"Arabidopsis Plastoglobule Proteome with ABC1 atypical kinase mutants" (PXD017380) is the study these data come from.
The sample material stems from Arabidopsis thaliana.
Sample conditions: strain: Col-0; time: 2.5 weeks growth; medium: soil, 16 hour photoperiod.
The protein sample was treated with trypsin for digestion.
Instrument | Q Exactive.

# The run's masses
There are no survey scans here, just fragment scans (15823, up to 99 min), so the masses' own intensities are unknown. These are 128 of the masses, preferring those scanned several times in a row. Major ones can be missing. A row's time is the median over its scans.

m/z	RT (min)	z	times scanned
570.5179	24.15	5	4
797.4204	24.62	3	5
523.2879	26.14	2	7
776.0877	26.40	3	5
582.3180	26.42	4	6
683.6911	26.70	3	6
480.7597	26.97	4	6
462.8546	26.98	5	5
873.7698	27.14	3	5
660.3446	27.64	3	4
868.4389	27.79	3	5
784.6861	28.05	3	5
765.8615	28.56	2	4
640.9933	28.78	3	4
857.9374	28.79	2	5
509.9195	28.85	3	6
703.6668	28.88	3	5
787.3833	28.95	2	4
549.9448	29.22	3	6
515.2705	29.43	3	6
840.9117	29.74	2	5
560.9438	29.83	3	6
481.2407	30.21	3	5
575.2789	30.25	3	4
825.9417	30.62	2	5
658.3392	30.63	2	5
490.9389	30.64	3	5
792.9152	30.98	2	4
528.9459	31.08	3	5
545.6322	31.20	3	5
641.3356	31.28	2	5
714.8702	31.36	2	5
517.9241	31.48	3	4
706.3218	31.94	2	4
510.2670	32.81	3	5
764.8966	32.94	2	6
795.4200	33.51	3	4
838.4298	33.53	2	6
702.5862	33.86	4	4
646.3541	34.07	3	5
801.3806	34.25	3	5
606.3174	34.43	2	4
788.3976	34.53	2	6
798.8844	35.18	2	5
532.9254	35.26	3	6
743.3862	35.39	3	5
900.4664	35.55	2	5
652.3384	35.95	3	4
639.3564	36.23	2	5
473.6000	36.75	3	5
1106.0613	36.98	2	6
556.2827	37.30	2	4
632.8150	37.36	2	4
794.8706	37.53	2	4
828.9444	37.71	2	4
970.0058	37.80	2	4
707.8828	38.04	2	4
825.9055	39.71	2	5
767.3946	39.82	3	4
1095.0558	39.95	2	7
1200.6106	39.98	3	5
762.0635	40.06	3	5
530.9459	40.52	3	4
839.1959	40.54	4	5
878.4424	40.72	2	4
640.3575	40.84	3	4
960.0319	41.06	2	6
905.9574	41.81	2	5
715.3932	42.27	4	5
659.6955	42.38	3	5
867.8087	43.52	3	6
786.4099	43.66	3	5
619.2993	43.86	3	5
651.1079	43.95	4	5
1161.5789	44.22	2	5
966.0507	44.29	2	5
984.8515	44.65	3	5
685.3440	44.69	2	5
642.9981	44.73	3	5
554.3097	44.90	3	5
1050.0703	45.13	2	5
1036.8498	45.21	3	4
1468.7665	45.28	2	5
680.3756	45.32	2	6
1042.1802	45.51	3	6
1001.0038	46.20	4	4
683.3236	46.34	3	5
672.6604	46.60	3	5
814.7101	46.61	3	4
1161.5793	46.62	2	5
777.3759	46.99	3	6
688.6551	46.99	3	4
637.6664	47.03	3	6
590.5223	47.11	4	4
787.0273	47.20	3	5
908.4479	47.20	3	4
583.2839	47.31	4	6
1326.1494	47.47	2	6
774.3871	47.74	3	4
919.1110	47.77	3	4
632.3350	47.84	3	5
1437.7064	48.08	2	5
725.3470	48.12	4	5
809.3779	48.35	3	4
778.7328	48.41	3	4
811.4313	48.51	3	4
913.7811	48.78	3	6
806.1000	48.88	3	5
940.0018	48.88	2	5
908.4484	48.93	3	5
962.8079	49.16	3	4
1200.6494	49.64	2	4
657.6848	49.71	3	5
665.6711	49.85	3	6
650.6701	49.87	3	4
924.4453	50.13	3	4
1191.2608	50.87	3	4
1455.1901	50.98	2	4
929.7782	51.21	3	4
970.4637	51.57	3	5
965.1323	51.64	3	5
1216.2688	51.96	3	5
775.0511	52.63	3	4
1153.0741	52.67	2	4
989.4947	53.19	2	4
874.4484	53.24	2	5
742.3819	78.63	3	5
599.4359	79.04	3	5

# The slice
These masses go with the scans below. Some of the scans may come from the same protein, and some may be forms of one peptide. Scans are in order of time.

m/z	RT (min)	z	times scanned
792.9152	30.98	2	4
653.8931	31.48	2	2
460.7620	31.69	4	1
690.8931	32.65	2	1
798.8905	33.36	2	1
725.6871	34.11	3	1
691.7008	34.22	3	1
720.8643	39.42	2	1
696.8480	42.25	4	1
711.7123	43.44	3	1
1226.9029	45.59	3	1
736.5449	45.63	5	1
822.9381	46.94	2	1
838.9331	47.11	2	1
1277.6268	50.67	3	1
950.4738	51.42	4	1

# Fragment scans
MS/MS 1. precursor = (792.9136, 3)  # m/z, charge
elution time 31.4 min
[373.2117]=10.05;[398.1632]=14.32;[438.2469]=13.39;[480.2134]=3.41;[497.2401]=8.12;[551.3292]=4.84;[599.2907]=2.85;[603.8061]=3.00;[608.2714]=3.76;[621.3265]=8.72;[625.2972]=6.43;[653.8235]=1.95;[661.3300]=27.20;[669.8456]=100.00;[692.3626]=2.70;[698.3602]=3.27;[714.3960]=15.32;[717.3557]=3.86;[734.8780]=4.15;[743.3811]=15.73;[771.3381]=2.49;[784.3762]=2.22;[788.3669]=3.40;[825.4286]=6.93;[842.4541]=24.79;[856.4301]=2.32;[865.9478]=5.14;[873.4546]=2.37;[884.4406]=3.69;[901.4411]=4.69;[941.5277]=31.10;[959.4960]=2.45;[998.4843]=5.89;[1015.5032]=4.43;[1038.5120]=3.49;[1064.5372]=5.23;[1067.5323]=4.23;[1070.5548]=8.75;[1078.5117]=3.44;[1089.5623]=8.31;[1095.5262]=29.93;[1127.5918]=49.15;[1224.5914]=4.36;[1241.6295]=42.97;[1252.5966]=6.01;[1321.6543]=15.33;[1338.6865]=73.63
Sequences that fit: unidentified

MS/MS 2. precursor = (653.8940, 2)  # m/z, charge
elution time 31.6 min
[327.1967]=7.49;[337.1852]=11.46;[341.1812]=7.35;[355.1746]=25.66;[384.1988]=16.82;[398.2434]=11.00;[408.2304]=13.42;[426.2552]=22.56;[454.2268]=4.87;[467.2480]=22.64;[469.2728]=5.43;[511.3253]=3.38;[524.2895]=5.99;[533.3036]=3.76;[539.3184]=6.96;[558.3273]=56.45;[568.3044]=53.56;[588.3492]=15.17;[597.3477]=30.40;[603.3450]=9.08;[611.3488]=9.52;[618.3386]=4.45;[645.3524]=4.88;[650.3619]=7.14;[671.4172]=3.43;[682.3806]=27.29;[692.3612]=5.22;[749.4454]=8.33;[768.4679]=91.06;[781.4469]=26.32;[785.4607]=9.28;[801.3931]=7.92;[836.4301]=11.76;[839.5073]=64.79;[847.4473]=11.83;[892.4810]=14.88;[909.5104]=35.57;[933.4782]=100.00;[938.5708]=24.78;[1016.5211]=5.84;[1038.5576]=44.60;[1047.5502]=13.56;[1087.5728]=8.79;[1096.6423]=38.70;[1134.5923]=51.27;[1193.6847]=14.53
Sequences that fit:
1. IPGTVAPLPGSVAK [99%]
Protein: Stress-response A/B barrel domain-containing protein UP3 (UP3, Q9SIP1)
Annotated peaks: 327.1967 y7-H2O++, 341.1812 internal PGSV, 511.3253 a6, 539.3184 b6, 558.3273 y6, 588.3492 y13-H2O++, 597.3477 y13++, 671.4172 y7, 749.4454 b8, 768.4679 y8, 839.5073 y9, 938.5708 y10, 1096.6423 y12, 1193.6847 y13

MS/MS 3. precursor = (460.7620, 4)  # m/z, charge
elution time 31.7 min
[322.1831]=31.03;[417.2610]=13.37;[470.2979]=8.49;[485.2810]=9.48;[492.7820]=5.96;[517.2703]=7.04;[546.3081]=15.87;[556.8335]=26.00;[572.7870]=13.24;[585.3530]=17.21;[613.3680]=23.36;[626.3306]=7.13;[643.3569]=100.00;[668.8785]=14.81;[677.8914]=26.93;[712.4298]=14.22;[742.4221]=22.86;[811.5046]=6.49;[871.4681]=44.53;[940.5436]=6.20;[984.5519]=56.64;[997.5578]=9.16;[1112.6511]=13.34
Sequences that fit:
1. TGDIVEIKLEVPENKR [99%]
Protein: Large ribosomal subunit protein bL19cz (At4g17560, Q8W463) (or a close relative)
Annotated peaks: 322.1831 y5++, 417.2610 y3, 470.2979 internal VEIK, 485.2810 b9++, 492.7820 y8++, 546.3081 y4, 556.8335 y9++, 613.3680 y10++, 626.3306 y5-NH3, 643.3569 y5, 668.8785 y11-H2O++, 677.8914 y11++, 742.4221 y6, 871.4681 y7, 984.5519 y8, 1112.6511 y9

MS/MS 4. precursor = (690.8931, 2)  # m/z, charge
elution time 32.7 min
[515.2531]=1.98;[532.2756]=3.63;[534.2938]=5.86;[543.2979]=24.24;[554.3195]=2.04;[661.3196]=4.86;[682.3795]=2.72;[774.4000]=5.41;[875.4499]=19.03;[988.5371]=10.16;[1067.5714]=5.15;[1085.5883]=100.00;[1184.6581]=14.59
Sequences that fit:
1. VPVPLTLEQQEK [99%]
Protein: Ycf3-interacting protein 1, chloroplastic (Y3IP1, Q9LU01)
Annotated peaks: 515.2531 y4-NH3, 532.2756 y4, 534.2938 y9-H2O++, 543.2979 y9++, 554.3195 internal PLTLE, 661.3196 y5, 682.3795 parent-NH3++, 774.4000 y6, 875.4499 y7, 988.5371 y8, 1067.5714 y9-H2O, 1085.5883 y9, 1184.6581 y10

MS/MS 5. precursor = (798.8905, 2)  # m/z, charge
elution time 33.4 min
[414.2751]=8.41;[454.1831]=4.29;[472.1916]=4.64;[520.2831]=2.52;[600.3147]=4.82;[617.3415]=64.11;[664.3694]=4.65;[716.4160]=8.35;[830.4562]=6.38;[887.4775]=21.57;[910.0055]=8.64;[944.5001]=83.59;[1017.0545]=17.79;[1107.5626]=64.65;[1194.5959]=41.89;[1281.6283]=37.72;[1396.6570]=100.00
Sequences that fit:
1. TVDSSYGGNVPTFPR [99%]
Protein: Protein CHAPERONE-LIKE PROTEIN OF POR1, chloroplastic (CPP1, Q9FN50)
Annotated peaks: 600.3147 y5-NH3, 617.3415 y5, 716.4160 y6, 830.4562 y7, 887.4775 y8, 944.5001 y9, 1107.5626 y10, 1194.5959 y11, 1281.6283 y12, 1396.6570 y13

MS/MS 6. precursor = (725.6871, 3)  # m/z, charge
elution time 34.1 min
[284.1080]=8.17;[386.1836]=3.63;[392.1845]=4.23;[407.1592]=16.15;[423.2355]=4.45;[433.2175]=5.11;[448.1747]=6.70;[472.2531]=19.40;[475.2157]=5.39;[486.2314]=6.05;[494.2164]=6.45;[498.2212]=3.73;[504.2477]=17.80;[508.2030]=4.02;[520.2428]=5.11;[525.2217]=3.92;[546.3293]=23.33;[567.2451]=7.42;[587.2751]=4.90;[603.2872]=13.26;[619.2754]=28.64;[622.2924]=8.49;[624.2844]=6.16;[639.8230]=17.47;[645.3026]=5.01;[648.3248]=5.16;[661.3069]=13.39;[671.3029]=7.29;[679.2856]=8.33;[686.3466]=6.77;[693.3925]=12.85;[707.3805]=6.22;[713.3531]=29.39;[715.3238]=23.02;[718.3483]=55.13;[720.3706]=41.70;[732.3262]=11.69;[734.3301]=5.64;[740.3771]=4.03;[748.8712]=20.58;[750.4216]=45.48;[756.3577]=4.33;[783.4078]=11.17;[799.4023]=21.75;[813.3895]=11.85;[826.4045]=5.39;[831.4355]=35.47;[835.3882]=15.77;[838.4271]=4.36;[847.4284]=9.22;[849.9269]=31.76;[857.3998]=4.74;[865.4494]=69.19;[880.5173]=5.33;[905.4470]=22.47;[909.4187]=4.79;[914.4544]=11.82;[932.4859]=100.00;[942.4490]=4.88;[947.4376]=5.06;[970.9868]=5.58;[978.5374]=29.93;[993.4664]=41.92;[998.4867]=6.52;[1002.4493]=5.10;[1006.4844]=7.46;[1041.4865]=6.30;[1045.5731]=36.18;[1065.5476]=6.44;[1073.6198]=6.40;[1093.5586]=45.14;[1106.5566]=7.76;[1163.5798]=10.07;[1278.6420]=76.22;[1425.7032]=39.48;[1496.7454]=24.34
Sequences that fit:
1. FSNQTTAFGQDLN[Deamidated]GFSSKPK [99%]
Protein: hypothetical protein (AT9943_LOCUS16841, A0A7G2F151)
Annotated peaks: 407.1592 internal N[Deamidated]GFS, 546.3293 y5, 639.8230 y12++, 661.3069 b6-H2O, 693.3925 y6, 713.3531 y13++, 732.3262 b7-H2O, 740.3771 y14-NH3++, 748.8712 y14++, 750.4216 y7, 799.4023 y15++, 847.4284 y8-H2O, 849.9269 y16++, 865.4494 y8, 905.4470 y17-NH3++, 970.9868 y18++, 978.5374 y9, 1093.5586 y10, 1278.6420 y12, 1425.7032 y13, 1496.7454 y14

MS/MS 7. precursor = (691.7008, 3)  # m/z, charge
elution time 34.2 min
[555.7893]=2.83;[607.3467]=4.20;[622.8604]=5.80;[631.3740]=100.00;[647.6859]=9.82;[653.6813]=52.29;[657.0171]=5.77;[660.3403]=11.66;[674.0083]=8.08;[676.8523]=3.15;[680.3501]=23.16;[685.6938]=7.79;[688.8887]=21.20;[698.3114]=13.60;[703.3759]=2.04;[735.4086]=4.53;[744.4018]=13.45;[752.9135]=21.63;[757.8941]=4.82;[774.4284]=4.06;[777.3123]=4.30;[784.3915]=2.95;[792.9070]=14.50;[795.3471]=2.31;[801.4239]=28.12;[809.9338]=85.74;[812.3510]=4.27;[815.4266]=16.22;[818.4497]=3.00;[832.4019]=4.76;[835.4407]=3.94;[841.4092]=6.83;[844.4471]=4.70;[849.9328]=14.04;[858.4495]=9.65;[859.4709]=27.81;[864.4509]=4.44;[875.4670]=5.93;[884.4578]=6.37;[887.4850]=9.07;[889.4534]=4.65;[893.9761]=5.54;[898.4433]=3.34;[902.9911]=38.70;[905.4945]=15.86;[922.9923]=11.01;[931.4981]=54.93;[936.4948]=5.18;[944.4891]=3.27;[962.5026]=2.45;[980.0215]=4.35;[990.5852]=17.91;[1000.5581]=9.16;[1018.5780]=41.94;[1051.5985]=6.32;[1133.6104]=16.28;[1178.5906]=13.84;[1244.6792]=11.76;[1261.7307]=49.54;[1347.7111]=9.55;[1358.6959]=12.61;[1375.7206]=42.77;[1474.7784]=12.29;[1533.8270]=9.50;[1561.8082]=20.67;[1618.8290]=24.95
Sequences that fit: none found

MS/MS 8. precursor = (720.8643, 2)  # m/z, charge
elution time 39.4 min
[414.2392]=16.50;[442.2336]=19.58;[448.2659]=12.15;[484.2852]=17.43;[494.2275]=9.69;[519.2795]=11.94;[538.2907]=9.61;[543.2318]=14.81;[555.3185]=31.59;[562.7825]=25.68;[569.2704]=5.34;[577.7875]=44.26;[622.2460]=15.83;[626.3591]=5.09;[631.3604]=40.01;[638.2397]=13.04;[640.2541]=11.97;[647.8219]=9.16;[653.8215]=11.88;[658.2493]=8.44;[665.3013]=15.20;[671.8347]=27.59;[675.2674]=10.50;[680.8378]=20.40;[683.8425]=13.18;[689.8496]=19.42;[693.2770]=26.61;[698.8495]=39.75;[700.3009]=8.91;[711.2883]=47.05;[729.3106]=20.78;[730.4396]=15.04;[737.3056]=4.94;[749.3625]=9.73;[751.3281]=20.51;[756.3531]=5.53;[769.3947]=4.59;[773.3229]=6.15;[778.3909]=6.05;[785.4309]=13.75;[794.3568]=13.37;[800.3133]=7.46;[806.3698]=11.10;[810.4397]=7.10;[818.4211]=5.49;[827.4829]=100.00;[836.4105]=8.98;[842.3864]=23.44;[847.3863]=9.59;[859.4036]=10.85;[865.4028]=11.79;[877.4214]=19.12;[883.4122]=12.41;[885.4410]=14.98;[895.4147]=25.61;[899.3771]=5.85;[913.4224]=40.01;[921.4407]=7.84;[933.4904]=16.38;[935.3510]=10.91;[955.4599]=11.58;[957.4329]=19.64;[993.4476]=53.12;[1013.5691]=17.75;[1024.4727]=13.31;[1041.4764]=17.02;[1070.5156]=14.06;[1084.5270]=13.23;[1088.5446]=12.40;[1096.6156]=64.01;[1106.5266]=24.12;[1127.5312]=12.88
Sequences that fit: no confident match

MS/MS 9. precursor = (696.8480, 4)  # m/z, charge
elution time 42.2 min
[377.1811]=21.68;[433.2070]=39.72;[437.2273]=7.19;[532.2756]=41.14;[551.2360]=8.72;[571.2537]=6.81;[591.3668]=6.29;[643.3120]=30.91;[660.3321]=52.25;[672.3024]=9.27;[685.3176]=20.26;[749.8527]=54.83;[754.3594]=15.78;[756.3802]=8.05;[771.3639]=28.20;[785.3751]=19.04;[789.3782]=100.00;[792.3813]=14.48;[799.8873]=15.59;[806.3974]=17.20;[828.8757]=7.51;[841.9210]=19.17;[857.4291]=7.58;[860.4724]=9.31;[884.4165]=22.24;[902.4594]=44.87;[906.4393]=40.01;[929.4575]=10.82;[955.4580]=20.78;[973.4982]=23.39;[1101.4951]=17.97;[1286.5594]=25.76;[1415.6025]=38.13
Sequences that fit:
1. LLGIEDADTPSRDDLAEALEQVNDGK [90%]
Protein: Ycf3-interacting protein 1, chloroplastic (Y3IP1, Q9LU01)
Annotated peaks: 433.2070 y4, 532.2756 y5, 643.3120 y6-NH3, 660.3321 y6, 749.8527 b14++, 771.3639 y7-H2O, 789.3782 y7, 806.3974 b15++, 841.9210 b16++, 902.4594 y8, 906.4393 b17++, 973.4982 y9

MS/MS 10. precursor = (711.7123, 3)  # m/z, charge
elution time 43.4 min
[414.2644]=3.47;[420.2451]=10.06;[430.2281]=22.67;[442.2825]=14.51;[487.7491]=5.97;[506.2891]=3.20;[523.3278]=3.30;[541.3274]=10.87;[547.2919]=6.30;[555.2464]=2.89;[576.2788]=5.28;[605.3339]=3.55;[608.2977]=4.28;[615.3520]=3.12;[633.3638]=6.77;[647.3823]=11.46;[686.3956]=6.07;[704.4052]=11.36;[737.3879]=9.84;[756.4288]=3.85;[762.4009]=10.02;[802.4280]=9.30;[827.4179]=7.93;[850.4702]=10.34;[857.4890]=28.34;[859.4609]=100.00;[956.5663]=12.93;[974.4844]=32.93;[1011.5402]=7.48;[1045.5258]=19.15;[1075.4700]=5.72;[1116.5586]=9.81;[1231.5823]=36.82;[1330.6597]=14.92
Sequences that fit:
1. AVSAIVYVVDAADPDNLSVSK [99%]
Protein: ADP-ribosylation factor-like protein 8a (ARL8A, Q8VY57)
Annotated peaks: 420.2451 y4, 430.2281 y8++, 487.7491 y9++, 523.3278 b6-H2O, 541.3274 b6, 647.3823 y6, 686.3956 b7-H2O, 704.4052 b7, 762.4009 y7, 859.4609 y8, 974.4844 y9, 1045.5258 y10, 1116.5586 y11, 1231.5823 y12, 1330.6597 y13

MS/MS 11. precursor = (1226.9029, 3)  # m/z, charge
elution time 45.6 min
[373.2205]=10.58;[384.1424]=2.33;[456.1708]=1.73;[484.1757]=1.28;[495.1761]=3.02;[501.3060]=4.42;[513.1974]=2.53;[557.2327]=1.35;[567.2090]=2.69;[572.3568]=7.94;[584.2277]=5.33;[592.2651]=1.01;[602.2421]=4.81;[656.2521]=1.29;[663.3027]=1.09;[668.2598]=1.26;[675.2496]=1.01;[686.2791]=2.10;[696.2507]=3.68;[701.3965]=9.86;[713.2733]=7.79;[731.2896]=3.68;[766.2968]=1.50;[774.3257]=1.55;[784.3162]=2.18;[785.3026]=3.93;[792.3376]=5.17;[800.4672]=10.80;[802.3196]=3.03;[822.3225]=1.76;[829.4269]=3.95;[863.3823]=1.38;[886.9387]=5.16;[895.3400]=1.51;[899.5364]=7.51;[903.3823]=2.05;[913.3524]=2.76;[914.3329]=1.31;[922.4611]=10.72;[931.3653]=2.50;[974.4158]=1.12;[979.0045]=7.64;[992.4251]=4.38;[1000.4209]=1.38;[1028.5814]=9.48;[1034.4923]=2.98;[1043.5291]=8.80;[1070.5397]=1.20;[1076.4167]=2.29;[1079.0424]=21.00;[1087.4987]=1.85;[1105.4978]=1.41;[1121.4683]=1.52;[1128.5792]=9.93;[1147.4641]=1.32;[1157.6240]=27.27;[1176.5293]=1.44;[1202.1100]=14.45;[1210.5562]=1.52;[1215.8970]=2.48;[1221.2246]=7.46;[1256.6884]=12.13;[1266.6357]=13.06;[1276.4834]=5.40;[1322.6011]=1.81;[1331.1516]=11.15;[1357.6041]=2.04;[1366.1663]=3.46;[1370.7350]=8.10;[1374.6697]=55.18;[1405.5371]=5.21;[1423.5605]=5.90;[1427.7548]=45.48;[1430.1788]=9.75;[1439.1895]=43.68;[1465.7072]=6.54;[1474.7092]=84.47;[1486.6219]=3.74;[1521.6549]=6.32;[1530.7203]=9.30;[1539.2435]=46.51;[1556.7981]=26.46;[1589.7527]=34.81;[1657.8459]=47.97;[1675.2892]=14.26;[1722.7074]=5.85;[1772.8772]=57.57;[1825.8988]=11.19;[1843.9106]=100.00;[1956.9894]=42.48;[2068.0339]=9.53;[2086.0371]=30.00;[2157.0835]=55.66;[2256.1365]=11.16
Sequences that fit:
1. AEEGNTEAESEEFVAEIADTEGNVEEVVEAKPTR [99%]
Protein: Large ribosomal subunit protein bL19cz (At4g17560, Q8W463)
Annotated peaks: 373.2205 y3, 484.1757 b5-NH3, 572.3568 y5, 584.2277 b6-H2O, 602.2421 b6, 701.3965 y6, 713.2733 b7-H2O, 731.2896 b7, 774.3257 a8, 784.3162 b8-H2O, 785.3026 b8-NH3, 800.4672 y7, 802.3196 b8, 829.4269 y15++, 886.9387 y16++, 899.5364 y8, 913.3524 b9-H2O, 914.3329 b9-NH3, 922.4611 y17++, 931.3653 b9, 979.0045 y18++, 1028.5814 y9, 1043.5291 y19++, 1070.5397 y20-NH3++, 1079.0424 y20++, 1128.5792 y21++, 1157.6240 y10, 1202.1100 y22++, 1221.2246 parent-NH3+++, 1256.6884 y11, 1266.6357 y23++, 1276.4834 b12, 1331.1516 y24++, 1366.1663 y25-NH3++, 1370.7350 y12, 1374.6697 y25++, 1405.5371 b13-H2O, 1423.5605 b13, 1427.7548 y13, 1430.1788 y26-H2O++, 1439.1895 y26++, 1465.7072 y27-H2O++, 1474.7092 y27++, 1530.7203 y28-NH3++, 1539.2435 y28++, 1556.7981 y14, 1589.7527 y29++, 1657.8459 y15, 1675.2892 y31++, 1722.7074 b16, 1772.8772 y16, 1825.8988 y17-H2O, 1843.9106 y17, 1956.9894 y18, 2068.0339 y19-H2O, 2086.0371 y19, 2157.0835 y20, 2256.1365 y21

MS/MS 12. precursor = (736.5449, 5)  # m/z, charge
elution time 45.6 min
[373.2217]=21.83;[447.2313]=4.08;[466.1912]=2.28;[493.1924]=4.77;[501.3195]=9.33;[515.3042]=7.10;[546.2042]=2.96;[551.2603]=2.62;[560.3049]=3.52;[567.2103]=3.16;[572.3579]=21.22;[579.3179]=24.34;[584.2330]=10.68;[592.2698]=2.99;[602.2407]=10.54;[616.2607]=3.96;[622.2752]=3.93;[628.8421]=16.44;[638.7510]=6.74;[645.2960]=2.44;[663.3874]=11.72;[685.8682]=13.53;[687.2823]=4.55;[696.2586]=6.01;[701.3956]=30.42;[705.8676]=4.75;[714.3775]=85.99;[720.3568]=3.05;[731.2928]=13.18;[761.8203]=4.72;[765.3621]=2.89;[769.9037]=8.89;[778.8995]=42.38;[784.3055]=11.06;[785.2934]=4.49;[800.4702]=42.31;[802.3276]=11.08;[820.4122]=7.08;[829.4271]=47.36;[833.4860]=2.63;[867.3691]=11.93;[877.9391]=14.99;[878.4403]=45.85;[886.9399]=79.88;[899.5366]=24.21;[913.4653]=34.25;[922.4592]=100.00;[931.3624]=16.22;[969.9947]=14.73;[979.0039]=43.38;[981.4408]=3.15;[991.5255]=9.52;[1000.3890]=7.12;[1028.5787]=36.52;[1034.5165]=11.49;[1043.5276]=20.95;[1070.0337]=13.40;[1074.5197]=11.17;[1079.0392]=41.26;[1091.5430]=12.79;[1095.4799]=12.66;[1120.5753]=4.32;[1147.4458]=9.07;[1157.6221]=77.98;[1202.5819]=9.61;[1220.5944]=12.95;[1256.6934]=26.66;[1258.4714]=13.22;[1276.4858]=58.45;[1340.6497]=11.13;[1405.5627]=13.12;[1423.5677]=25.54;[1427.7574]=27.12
Same neutral mass as scan 11, in a different charge state and at about the same time. The peaks in common include scan 11's y11, y13, y15++, y16++, y17++, y18++, y19++ and y20++.
Sequences that fit:
1. AEEGNTEAESEEFVAEIADTEGNVEEVVEAKPTR [99%]
Protein: Large ribosomal subunit protein bL19cz (At4g17560, Q8W463)
Annotated peaks: 373.2217 y3, 493.1924 internal SEEF, 501.3195 y4, 572.3579 y5, 579.3179 y10++, 584.2330 b6-H2O, 602.2407 b6, 628.8421 y11++, 685.8682 y12++, 701.3956 y6, 705.8676 y13-NH3++, 714.3775 y13++, 731.2928 b7, 769.9037 y14-H2O++, 778.8995 y14++, 784.3055 b8-H2O, 785.2934 b8-NH3, 800.4702 y7, 802.3276 b8, 820.4122 y15-H2O++, 829.4271 y15++, 877.9391 y16-H2O++, 878.4403 y16-NH3++, 886.9399 y16++, 899.5366 y8, 913.4653 y17-H2O++, 922.4592 y17++, 931.3624 b9, 969.9947 y18-H2O++, 979.0039 y18++, 1000.3890 b10-H2O, 1028.5787 y9, 1034.5165 y19-H2O++, 1043.5276 y19++, 1070.0337 y20-H2O++, 1079.0392 y20++, 1147.4458 b11, 1157.6221 y10, 1256.6934 y11, 1258.4714 b12-H2O, 1276.4858 b12, 1405.5627 b13-H2O, 1423.5677 b13, 1427.7574 y13

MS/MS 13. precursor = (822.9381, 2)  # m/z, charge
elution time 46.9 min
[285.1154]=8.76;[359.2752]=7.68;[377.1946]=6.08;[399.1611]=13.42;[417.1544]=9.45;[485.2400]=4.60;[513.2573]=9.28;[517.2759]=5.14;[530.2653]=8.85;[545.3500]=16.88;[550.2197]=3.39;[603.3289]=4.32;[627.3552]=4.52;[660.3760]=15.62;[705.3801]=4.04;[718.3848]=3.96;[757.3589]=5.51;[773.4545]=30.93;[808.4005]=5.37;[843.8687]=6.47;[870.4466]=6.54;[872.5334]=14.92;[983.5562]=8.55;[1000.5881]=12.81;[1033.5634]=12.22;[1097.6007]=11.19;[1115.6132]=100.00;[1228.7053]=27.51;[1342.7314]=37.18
Sequences that fit:
1. NSTNIDQVIDWLVK [99%]
Protein: ADP-ribosylation factor-like protein 8a (ARL8A, Q8VY57) (or a close relative)
Annotated peaks: 285.1154 b3-H2O, 399.1611 b4-H2O, 530.2653 b5, 545.3500 y4, 660.3760 y5, 773.4545 y6, 872.5334 y7, 983.5562 y8-NH3, 1000.5881 y8, 1097.6007 y9-H2O, 1115.6132 y9, 1228.7053 y10, 1342.7314 y11

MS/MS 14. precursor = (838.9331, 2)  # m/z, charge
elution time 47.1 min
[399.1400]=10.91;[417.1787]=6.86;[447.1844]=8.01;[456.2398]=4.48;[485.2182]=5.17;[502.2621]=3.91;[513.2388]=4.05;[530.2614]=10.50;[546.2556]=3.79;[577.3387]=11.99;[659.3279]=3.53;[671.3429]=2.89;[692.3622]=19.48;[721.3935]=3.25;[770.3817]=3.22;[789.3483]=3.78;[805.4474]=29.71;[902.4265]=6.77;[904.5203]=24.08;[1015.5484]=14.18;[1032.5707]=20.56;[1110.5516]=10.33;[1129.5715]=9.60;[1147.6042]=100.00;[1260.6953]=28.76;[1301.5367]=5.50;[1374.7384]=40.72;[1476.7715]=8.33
Compared with scan 13, this peptide measures about 31.99 Da heavier. Recurring here: scan 13's b5. Moved by the same mass: that scan's y4 to 577.3387, y5 to 692.3622, y6 to 805.4474, y7 to 904.5203, y8 to 1032.5707.
Sequences that fit:
1. NSTNIDQVIDW[Dioxidation]LVK [85%]
Protein: ADP-ribosylation factor-like protein 8a (ARL8A, Q8VY57) (or a close relative)
Annotated peaks: 417.1787 b4, 502.2621 a5, 513.2388 b5-NH3, 530.2614 b5, 577.3387 y4, 692.3622 y5, 805.4474 y6, 904.5203 y7, 1015.5484 y8-NH3, 1032.5707 y8, 1147.6042 y9, 1260.6953 y10, 1374.7384 y11

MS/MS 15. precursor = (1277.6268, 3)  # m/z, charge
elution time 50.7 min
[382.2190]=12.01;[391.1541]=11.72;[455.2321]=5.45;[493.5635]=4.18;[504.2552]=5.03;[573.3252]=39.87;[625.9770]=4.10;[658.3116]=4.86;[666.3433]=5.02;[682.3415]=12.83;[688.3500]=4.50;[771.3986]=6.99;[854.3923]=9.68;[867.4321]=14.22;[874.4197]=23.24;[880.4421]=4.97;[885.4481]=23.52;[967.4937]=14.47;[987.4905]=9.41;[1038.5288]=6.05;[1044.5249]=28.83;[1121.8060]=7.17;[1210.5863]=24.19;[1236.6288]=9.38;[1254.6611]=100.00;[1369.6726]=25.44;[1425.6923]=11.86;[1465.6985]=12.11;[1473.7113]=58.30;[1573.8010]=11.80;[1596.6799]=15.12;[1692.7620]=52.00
Sequences that fit:
1. ATW[Dioxidation]LPGLNPPPYLDGNLAGDYGFDPLGLGEDPESLK [35%]
Protein: Photosystem I chlorophyll a/b-binding protein 5, chloroplastic (LHCA5, Q9C639), if the peptide is right
Annotated peaks: 391.1541 b3, 455.2321 internal PPPY, 504.2552 b4, 573.3252 y5, 658.3116 b6, 688.3500 y6, 771.3986 b7, 867.4321 b8-H2O, 874.4197 y8, 885.4481 b8, 987.4905 y9, 1044.5249 y10, 1236.6288 y12-H2O, 1254.6611 y12, 1369.6726 y13, 1473.7113 y28++, 1573.8010 y15

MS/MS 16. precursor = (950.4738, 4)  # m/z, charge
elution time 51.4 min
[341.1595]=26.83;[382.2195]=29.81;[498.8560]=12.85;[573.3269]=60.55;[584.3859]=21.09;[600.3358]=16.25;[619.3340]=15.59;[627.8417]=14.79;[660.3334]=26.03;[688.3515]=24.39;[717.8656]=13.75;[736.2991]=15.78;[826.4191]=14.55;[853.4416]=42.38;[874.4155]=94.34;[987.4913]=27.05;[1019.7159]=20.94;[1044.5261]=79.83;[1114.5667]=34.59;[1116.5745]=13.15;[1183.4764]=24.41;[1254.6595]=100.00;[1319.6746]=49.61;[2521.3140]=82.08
Sequences that fit:
1. ATWLPGLNPPPYLDGNLAGDYGFDPLGLGEDPESLK [60%]
Protein: Photosystem I chlorophyll a/b-binding protein 5, chloroplastic (LHCA5, Q9C639), if the peptide is right
Annotated peaks: 341.1595 b3-H2O, 573.3269 y5, 627.8417 y12++, 688.3515 y6, 853.4416 b8, 874.4155 y8, 987.4913 y9, 1044.5261 y10, 1254.6595 y12

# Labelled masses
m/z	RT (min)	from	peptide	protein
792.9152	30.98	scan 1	unknown	-
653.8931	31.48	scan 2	IPGTVAPLPGSVAK	UP3
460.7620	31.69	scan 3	TGDIVEIKLEVPENKR	At4g17560 (or a close relative)
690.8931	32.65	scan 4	VPVPLTLEQQEK	Y3IP1
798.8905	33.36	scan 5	TVDSSYGGNVPTFPR	CPP1
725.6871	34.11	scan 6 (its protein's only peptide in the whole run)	FSNQTTAFGQDLN[Deamidated]GFSSKPK	hypothetical protein (A0A7G2F151) (rests on one peptide)
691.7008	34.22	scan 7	unknown	-
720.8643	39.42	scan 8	unknown	-
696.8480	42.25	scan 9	LLGIEDADTPSRDDLAEALEQVNDGK	Y3IP1
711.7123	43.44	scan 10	AVSAIVYVVDAADPDNLSVSK	ARL8A
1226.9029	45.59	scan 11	AEEGNTEAESEEFVAEIADTEGNVEEVVEAKPTR	At4g17560
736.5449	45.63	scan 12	AEEGNTEAESEEFVAEIADTEGNVEEVVEAKPTR	At4g17560
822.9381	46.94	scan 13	NSTNIDQVIDWLVK	ARL8A (or a close relative)
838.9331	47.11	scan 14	NSTNIDQVIDW[Dioxidation]LVK	ARL8A (or a close relative)
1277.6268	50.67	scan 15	ATW[Dioxidation]LPGLNPPPYLDGNLAGDYGFDPLGLGEDPESLK (only a guess)	LHCA5, if the peptide is right
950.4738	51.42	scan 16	ATWLPGLNPPPYLDGNLAGDYGFDPLGLGEDPESLK (uncertain)	LHCA5, if the peptide is right

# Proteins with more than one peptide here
- Scans 3, 11 and 12: 2 peptides of Large ribosomal subunit protein bL19cz (At4g17560, Q8W463). These scans cover residues 72-105 and 137-152 of its 225 residues. 1 of the peptides could also come from a close relative.
- Scans 4 and 9: 2 peptides of Ycf3-interacting protein 1, chloroplastic (Y3IP1, Q9LU01). These scans cover residues 74-85 and 148-173 of its 280 residues.
- Scans 10, 13 and 14: 2 peptides of ADP-ribosylation factor-like protein 8a (ARL8A, Q8VY57). These scans cover residues 87-107 and 165-178 of its 184 residues. 1 of the peptides could also come from a close relative.